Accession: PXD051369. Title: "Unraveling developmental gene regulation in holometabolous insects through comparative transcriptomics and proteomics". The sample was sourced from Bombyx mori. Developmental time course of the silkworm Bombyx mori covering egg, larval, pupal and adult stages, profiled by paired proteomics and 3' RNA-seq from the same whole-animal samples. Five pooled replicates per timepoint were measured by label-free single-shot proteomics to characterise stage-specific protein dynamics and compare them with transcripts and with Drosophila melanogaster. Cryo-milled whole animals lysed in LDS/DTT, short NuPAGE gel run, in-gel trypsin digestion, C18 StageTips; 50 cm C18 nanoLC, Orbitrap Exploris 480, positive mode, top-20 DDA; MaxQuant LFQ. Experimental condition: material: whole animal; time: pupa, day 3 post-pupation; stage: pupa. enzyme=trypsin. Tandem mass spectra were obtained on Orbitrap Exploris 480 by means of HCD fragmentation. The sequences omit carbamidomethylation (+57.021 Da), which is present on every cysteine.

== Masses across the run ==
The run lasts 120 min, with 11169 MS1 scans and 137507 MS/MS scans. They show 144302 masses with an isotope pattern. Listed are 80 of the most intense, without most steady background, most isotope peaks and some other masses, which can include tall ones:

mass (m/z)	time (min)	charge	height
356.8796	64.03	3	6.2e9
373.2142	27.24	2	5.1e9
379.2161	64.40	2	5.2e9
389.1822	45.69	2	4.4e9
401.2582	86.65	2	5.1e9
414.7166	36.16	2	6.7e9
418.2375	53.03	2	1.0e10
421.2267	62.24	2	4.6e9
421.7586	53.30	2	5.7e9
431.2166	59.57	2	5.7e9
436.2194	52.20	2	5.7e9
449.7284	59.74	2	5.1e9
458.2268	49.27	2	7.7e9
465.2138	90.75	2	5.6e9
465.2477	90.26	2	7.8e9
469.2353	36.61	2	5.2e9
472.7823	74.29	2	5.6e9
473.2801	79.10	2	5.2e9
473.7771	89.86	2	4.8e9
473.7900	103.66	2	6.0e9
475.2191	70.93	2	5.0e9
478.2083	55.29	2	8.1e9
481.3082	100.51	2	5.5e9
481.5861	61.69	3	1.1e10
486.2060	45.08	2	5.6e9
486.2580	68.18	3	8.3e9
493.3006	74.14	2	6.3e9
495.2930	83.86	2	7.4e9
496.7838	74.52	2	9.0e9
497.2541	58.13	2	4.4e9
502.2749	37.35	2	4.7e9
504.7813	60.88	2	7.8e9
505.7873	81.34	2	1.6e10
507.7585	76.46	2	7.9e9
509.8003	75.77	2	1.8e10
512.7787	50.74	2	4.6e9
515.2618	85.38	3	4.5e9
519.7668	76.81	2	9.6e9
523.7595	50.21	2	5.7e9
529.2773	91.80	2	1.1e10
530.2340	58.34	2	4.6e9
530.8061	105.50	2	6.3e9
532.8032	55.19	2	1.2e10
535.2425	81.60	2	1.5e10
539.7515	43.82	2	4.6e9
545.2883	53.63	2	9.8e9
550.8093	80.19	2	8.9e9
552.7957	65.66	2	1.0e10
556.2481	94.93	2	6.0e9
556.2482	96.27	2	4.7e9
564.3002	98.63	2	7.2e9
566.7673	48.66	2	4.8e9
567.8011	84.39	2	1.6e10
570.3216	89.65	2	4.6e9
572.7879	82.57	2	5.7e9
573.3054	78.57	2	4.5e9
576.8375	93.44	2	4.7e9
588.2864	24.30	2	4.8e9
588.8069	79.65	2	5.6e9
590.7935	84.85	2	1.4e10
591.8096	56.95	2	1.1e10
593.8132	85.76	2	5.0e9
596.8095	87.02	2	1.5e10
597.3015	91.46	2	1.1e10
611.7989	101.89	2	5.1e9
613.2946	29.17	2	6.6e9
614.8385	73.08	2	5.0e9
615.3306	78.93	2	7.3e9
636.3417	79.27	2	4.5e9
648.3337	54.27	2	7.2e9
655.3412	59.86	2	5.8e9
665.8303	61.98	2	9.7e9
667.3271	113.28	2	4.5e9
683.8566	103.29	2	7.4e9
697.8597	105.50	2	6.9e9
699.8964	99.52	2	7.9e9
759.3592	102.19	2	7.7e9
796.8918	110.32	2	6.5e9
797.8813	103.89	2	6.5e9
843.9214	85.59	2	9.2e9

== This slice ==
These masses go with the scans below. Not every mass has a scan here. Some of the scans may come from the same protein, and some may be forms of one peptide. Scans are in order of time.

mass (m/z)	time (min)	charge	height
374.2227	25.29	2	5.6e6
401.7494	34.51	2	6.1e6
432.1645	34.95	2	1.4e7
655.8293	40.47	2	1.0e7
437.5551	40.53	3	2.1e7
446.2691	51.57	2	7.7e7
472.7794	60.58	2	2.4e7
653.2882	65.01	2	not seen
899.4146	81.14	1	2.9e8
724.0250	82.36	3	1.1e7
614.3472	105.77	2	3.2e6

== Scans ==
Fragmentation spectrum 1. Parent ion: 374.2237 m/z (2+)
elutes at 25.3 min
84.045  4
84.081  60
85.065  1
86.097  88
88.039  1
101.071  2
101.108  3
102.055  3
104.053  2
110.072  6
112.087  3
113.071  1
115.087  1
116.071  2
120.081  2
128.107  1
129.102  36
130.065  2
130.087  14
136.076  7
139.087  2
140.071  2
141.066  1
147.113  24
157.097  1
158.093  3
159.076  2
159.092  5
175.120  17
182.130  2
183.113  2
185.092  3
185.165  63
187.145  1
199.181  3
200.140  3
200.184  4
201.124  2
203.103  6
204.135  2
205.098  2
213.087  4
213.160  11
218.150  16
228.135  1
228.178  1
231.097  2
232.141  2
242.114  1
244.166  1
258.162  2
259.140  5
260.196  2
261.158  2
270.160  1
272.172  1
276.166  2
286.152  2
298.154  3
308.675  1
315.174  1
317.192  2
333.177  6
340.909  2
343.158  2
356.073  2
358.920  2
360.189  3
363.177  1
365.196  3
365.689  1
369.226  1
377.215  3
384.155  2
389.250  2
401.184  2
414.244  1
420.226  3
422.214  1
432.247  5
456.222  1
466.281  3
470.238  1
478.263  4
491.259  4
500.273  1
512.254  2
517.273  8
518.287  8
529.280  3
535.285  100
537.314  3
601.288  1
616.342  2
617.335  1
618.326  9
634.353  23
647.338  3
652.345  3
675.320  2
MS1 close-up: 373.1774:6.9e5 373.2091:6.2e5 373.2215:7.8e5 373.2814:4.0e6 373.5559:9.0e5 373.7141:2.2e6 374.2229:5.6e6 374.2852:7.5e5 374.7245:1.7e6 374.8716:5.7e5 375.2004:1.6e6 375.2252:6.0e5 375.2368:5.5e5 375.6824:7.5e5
Identified fragments: 175.120 [y1]; 276.166 [y2]; 377.215 [y3]; 478.263 [y4]; 535.285 [y5]; 634.353 [y6]; 213.160 [b2]; 158.093 [y1-NH3]; 259.140 [y2-NH3]; 360.189 [y3-NH3]; 517.273 [y5-H2O]; 616.342 [y6-H2O]; 308.675 [y6-H2O(2+)]; 185.165 [a2]; 129.102 [int VG-CO]; 141.066 [int GT-H2O]; 157.097 [int VG]; 159.076 [int GT]; 185.092 [int TT-H2O]; 203.103 [int TT]; 86.097 [immonium L/I]; 112.087 [immonium R-NH3]
Plausible peptides:
  LVGTTTR, 95%
Source protein: Steroid dehydrogenase (A0A8R2QYZ4)

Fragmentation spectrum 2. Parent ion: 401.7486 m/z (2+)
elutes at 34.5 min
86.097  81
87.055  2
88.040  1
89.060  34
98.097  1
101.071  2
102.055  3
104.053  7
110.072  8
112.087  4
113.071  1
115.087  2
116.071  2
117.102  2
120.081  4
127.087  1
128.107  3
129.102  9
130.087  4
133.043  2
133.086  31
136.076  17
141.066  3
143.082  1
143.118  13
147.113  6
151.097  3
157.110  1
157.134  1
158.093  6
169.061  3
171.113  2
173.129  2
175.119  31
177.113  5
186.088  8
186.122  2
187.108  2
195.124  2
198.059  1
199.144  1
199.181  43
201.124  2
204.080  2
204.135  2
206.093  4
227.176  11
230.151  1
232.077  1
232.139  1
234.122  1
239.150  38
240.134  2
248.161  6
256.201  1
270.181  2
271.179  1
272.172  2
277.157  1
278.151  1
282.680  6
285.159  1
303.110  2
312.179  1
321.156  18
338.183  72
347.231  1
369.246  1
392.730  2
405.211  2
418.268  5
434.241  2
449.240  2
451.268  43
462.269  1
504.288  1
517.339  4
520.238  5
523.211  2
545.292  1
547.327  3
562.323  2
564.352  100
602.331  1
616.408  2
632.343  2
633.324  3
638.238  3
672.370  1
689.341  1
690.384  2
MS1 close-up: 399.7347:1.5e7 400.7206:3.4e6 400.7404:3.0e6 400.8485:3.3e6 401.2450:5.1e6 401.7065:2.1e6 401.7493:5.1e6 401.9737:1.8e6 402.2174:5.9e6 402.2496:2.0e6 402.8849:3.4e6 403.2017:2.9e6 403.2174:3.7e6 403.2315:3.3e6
Identified fragments: 147.113 [y1]; 248.161 [y2]; 347.231 [y3]; 418.268 [y4]; 517.339 [y5]; 616.408 [y6]; 186.088 [b2]; 285.159 [b3]; 129.102 [y1-H2O]; 130.087 [y1-NH3]; 230.151 [y2-H2O]; 201.124 [y4-NH3(2+)]; 169.061 [b2-NH3]; 158.093 [a2]; 392.730 [prec-NH3(2+)]; 87.055 [immonium N]
Plausible peptides:
  ANVVAVTK as its M+1 isotope, 90%
Source protein: Steroid dehydrogenase (A0A8R2QYZ4)

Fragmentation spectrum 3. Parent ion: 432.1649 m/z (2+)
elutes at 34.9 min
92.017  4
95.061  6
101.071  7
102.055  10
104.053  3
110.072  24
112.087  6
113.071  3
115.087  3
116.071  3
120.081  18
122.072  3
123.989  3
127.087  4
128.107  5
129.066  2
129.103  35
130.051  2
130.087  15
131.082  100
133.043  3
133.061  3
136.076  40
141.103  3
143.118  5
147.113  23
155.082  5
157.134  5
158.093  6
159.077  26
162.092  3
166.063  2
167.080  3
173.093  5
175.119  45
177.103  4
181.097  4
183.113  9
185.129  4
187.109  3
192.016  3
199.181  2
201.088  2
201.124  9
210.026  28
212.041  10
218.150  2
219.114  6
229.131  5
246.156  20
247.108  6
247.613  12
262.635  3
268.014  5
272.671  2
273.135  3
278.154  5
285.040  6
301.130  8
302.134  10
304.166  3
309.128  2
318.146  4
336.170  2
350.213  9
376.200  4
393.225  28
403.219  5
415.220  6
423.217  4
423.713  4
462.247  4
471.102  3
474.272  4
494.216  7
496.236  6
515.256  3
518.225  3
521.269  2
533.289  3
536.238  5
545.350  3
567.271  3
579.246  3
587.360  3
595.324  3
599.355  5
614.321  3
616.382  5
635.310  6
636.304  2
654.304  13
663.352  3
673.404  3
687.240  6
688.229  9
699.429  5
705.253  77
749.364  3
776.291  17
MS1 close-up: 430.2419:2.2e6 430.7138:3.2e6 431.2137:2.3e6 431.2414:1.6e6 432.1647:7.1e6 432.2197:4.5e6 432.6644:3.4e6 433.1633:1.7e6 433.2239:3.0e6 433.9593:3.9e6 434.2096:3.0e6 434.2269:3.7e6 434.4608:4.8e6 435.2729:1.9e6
Identified fragments: no ion series assigned
Plausible peptides: unidentified

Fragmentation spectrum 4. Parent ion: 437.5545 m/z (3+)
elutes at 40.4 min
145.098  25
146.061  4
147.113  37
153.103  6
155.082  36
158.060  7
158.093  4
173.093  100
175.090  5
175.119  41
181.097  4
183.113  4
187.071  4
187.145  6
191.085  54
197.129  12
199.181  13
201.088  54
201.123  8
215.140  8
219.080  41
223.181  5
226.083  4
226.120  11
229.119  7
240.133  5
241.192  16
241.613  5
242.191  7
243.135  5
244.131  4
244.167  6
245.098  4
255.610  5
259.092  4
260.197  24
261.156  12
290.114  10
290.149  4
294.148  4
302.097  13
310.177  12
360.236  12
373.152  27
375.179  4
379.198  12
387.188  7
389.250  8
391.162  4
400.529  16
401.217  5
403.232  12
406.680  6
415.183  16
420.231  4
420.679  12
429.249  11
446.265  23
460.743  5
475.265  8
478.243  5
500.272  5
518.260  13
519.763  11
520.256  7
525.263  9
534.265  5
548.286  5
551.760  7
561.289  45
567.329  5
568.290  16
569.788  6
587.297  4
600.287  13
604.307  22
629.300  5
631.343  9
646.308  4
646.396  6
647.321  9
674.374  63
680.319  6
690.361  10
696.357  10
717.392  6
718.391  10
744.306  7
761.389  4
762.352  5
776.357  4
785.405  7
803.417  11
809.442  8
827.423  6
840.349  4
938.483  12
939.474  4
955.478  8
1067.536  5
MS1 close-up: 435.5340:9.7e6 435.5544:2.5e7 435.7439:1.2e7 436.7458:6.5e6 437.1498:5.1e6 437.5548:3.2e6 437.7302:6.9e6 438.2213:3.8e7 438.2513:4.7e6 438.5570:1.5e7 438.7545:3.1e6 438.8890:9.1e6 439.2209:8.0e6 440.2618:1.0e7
Identified fragments: 147.113 [y1]; 310.177 [y2]; 696.357 [y5]; 809.442 [y6]; 938.483 [y7]; 1067.536 [y8]; 534.265 [y8(2+)]; 569.788 [y9(2+)]; 173.093 [b2]; 244.131 [b3]; 460.743 [y7-H2O(2+)]; 525.263 [y8-H2O(2+)]; 155.082 [b2-H2O]; 226.120 [b3-H2O]; 145.098 [a2]; 387.188 [int EKE]; 500.272 [int EIEK]
Plausible peptides:
  ATAEEIEKEYK, 99%
Source protein: Steroid dehydrogenase (A0A8R2QYZ4)

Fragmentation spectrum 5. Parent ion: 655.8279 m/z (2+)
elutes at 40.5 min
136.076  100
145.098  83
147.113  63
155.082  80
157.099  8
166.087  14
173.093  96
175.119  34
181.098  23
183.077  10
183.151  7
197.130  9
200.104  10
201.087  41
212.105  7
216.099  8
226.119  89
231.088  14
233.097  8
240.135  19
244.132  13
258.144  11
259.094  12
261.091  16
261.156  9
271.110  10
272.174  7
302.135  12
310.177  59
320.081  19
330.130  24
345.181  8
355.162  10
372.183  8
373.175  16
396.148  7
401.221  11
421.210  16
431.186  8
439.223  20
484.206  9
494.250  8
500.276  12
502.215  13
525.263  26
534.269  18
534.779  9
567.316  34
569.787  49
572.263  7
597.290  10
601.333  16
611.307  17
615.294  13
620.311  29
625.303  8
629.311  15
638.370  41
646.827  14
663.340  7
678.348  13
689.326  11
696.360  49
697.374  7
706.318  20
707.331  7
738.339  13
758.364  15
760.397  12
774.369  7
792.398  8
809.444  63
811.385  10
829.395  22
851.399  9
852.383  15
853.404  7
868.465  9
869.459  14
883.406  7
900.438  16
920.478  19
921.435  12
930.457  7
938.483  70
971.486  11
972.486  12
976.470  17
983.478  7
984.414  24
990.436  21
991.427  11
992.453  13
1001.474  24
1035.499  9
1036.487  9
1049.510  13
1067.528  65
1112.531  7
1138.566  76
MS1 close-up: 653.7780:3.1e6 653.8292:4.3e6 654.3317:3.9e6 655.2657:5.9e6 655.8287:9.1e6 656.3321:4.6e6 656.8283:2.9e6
Same neutral mass as scan 4, in a different charge state and at about the same time. The peaks in common include that scan's y1, y2, y5, y6, y7, y8, y8(2+) and y9(2+).
Identified fragments: 147.113 [y1]; 310.177 [y2]; 439.223 [y3]; 567.316 [y4]; 696.360 [y5]; 809.444 [y6]; 938.483 [y7]; 1067.528 [y8]; 534.269 [y8(2+)]; 1138.566 [y9]; 569.787 [y9(2+)]; 620.311 [y10(2+)]; 173.093 [b2]; 244.132 [b3]; 373.175 [b4]; 502.215 [b5]; 615.294 [b6]; 1001.474 [b9]; 421.210 [y3-H2O]; 678.348 [y5-H2O]; 920.478 [y7-H2O]; 1049.510 [y8-H2O]; 525.263 [y8-H2O(2+)]; 611.307 [y10-H2O(2+)]; 155.082 [b2-H2O]; 226.119 [b3-H2O]; 355.162 [b4-H2O]; 484.206 [b5-H2O]; 597.290 [b6-H2O]; 983.478 [b9-H2O]; 145.098 [a2]; 646.827 [prec-H2O(2+)]; 183.077 [int AE-H2O]; 201.087 [int AE]; 240.135 [int EK-H2O]; 258.144 [int EK]; 259.094 [int EE]; 302.135 [int TAE]; 330.130 [int AEE]; 500.276 [int EIEK]; 136.076 [immonium Y]
Plausible peptides:
  ATAEEIEKEYK, 99%
Source protein: Steroid dehydrogenase (A0A8R2QYZ4)

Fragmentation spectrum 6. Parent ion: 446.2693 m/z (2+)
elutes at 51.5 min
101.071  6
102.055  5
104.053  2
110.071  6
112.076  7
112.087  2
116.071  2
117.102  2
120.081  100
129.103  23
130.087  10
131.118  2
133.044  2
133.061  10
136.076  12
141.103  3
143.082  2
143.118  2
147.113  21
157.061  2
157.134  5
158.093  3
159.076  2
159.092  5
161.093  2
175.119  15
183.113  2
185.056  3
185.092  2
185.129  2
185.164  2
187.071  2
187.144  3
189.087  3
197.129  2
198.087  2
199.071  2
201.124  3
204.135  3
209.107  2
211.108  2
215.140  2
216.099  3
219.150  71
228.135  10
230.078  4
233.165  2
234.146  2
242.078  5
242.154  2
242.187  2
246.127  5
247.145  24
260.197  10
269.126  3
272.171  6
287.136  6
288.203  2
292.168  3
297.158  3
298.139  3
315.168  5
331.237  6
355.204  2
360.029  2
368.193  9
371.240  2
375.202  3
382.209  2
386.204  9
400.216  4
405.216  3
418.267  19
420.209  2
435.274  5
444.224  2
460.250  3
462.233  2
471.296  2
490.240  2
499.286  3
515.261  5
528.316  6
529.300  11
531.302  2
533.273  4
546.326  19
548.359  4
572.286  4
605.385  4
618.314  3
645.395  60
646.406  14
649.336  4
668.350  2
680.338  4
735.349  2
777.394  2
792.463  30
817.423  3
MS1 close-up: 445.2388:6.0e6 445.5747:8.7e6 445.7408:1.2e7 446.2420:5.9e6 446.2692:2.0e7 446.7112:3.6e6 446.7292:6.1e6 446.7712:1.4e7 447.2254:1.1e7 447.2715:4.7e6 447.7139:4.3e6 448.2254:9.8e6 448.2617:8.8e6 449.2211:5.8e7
Identified fragments: 147.113 [y1]; 260.197 [y2]; 331.237 [y3]; 418.267 [y4]; 546.326 [y5]; 645.395 [y6]; 792.463 [y7]; 247.145 [b2]; 129.103 [y1-H2O]; 130.087 [y1-NH3]; 242.187 [y2-H2O]; 201.124 [y4-NH3(2+)]; 528.316 [y5-H2O]; 529.300 [y5-NH3]; 219.150 [a2]; 157.134 [int AI-CO]; 159.076 [int SA]; 185.129 [int AI]; 198.087 [int QS-H2O]; 216.099 [int QS]; 228.135 [int VQ]; 269.126 [int QSA-H2O]; 287.136 [int QSA]; 297.158 [int VQS-H2O]; 315.168 [int VQS]; 375.202 [int FVQ]; 386.204 [int VQSA]; 462.233 [int FVQS]; 101.071 [immonium Q]; 120.081 [immonium F]
Plausible peptides:
  VFVQSAIK, 99%
Source protein: Steroid dehydrogenase (A0A8R2QYZ4)

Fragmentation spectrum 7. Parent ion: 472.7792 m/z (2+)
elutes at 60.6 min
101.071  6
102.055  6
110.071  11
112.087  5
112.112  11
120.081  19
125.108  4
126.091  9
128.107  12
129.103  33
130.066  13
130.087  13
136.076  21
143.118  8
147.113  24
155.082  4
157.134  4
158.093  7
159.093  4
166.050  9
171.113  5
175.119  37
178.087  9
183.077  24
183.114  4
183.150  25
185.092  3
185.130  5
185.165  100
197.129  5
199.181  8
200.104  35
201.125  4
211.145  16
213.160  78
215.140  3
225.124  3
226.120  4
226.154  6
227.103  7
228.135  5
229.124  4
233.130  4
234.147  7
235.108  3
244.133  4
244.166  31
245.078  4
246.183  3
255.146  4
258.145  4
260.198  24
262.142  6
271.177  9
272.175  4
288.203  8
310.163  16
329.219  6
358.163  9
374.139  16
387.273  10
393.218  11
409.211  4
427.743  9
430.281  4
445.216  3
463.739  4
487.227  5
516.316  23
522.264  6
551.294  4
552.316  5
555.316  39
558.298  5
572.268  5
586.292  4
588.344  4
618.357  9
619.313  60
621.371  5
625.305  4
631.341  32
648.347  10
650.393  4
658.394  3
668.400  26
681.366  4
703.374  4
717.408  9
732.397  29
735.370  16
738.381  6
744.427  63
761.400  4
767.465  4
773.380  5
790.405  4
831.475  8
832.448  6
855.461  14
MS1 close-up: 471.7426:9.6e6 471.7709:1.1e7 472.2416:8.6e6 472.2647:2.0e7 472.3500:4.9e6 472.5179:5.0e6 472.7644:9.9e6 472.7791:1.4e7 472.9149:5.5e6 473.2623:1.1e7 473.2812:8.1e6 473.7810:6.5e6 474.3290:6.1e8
Identified fragments: 147.113 [y1]; 246.183 [y2]; 393.218 [y3]; 522.264 [y4]; 619.313 [y5]; 310.163 [y5(2+)]; 732.397 [y6]; 831.475 [y7]; 213.160 [b2]; 129.103 [y1-H2O]; 130.087 [y1-NH3]; 329.219 [y3-CH4SO]; 555.316 [y5-CH4SO]; 668.400 [y6-CH4SO]; 767.465 [y7-CH4SO]; 681.366 [b6-H2O]; 185.165 [a2]; 374.139 [int PEM(+15.99)]; 487.227 [int LPEM(+15.99)]; 102.055 [immonium E]
Plausible peptides:
  IVLPEM(+15.99)VK, 99%
Source protein: Steroid dehydrogenase (A0A8R2QYZ4)

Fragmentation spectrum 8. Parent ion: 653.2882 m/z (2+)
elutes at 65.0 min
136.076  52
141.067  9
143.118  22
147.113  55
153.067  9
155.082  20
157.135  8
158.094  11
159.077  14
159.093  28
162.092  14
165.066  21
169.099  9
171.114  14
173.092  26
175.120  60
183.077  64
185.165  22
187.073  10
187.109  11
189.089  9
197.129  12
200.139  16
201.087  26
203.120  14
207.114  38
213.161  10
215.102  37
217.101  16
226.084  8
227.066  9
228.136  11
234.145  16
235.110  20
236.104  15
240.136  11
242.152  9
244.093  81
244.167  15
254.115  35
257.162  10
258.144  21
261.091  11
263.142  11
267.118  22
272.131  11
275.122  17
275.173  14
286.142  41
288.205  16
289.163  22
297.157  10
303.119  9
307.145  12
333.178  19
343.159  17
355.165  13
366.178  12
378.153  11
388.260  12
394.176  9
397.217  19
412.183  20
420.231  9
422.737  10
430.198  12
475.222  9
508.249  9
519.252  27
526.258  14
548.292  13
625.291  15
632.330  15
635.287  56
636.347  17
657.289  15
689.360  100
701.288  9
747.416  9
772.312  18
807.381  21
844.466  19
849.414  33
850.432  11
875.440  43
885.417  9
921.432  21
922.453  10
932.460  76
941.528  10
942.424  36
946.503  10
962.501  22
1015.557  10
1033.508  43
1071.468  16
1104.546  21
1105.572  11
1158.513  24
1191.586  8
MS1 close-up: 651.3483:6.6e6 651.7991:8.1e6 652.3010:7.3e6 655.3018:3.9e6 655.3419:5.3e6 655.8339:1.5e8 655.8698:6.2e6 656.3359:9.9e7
Identified fragments: 147.113 [y1]; 234.145 [y2]; 526.258 [y4]; 657.289 [y5]; 772.312 [y6]; 885.417 [y7]; 942.424 [y8]; 1071.468 [y9]; 1158.513 [y10]; 235.110 [b2]; 508.249 [y4-H2O]; 378.153 [y6-NH3(2+)]; 217.101 [b2-H2O]; 207.114 [a2]; 136.076 [immonium Y]
Plausible peptides:
  FSEGLDMEYSK, 99%
Source protein: Steroid dehydrogenase (A0A8R2QYZ4)

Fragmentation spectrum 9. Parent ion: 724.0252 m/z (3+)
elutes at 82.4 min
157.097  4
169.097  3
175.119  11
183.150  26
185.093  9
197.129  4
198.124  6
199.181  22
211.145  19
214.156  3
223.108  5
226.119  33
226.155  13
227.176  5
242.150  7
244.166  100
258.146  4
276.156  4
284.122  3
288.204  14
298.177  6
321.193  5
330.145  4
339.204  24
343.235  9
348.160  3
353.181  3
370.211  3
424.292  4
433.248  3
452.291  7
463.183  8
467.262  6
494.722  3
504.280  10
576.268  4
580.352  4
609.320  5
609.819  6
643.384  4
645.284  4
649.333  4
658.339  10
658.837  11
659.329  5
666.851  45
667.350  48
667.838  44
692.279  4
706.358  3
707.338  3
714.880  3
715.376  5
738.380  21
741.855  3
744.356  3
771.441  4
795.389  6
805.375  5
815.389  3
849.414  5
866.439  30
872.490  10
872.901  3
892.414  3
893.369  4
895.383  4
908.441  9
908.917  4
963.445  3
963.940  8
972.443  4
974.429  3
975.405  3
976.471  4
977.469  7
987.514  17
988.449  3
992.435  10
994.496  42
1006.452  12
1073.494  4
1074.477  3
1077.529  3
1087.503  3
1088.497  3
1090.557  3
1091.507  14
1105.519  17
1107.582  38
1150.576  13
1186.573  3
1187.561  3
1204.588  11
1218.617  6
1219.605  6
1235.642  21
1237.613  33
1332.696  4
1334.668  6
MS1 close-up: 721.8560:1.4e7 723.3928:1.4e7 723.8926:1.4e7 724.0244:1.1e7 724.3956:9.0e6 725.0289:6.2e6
Identified fragments: 276.156 [y2]; 795.389 [y6]; 741.855 [y12(2+)]; 815.389 [y13(2+)]; 872.901 [y14(2+)]; 972.443 [y16(2+)]; 227.176 [b2]; 258.146 [y2-H2O]; 963.445 [y16-H2O(2+)]; 963.940 [y16-NH3(2+)]; 199.181 [a2]
Plausible peptides:
  IIQADFSEDDKIYENIEK, 90%
Source protein: Steroid dehydrogenase (A0A8R2QYZ4)
Another precursor seems to contribute: LPQLQQAYSELR/2 at m/z 723.39, with 175.119 [y1]; 211.145 [b2]; 288.204 [y2]; 339.204 [b3]; 452.291 [b4]; 504.280 [y4]; 738.380 [y6]; 866.439 [y7]; 994.496 [y8]; 1107.582 [y9]; 1235.642 [y10]; 1332.696 [y11]

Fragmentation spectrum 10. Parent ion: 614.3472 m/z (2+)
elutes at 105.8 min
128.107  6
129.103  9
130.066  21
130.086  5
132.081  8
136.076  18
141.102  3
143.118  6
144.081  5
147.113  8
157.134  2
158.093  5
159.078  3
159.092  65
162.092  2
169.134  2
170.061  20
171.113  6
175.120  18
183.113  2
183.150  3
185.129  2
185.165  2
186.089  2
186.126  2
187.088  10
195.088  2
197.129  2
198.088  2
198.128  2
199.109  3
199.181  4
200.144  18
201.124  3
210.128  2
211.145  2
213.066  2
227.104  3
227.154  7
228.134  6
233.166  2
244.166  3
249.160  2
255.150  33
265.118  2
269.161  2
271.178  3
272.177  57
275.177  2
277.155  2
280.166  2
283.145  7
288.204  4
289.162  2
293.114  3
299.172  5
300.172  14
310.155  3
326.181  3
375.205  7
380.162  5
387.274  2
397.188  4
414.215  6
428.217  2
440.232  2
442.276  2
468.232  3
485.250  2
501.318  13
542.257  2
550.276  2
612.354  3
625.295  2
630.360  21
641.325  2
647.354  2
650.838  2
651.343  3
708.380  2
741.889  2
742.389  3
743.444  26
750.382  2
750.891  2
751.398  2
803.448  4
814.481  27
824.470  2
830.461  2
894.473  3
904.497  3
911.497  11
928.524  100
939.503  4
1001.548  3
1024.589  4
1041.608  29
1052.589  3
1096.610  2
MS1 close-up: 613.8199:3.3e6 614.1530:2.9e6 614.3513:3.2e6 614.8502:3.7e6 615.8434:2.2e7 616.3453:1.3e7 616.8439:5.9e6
Identified fragments: 175.120 [y1]; 288.204 [y2]; 387.274 [y3]; 501.318 [y4]; 630.360 [y5]; 743.444 [y6]; 814.481 [y7]; 928.524 [y8]; 1041.608 [y9]; 300.172 [b2]; 414.215 [b3]; 485.250 [b4]; 158.093 [y1-NH3]; 271.178 [y2-NH3]; 612.354 [y5-H2O]; 911.497 [y8-NH3]; 1024.589 [y9-NH3]; 397.188 [b3-NH3]; 272.177 [a2]; 157.134 [int AL-CO]; 185.129 [int AL]; 186.089 [int NA]; 228.134 [int LN]; 299.172 [int LNA]; 428.217 [int NALE]; 159.092 [immonium W]
Plausible peptides:
  WLNALENVLR, 99%
Source protein: Pre-rRNA-processing protein RIX1 N-terminal domain-containing protein (A0A8R2AMQ3)

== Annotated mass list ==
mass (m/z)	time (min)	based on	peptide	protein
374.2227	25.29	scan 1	LVGTTTR	Steroid dehydrogenase (A0A8R2QYZ4)
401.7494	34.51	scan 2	ANVVAVTK as its M+1 isotope	Steroid dehydrogenase (A0A8R2QYZ4)
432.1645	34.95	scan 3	no label	-
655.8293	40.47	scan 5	ATAEEIEKEYK	Steroid dehydrogenase (A0A8R2QYZ4)
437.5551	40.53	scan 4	ATAEEIEKEYK	Steroid dehydrogenase (A0A8R2QYZ4)
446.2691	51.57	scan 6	VFVQSAIK	Steroid dehydrogenase (A0A8R2QYZ4)
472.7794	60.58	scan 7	IVLPEM(+15.99)VK	Steroid dehydrogenase (A0A8R2QYZ4)
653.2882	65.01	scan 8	FSEGLDMEYSK	Steroid dehydrogenase (A0A8R2QYZ4)
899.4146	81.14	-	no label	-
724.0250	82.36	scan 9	IIQADFSEDDKIYENIEK	Steroid dehydrogenase (A0A8R2QYZ4)
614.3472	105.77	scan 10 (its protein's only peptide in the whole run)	WLNALENVLR	Pre-rRNA-processing protein RIX1 N-terminal domain-containing protein (A0A8R2AMQ3) (rests on one peptide)

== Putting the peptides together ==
- Scans 1, 2, 4, 5, 6, 7, 8 and 9: 7 peptides of Steroid dehydrogenase (A0A8R2QYZ4). These scans cover residues 86-96, 101-118, 158-165, 169-176, 210-220 and 252-266 of its 315 residues.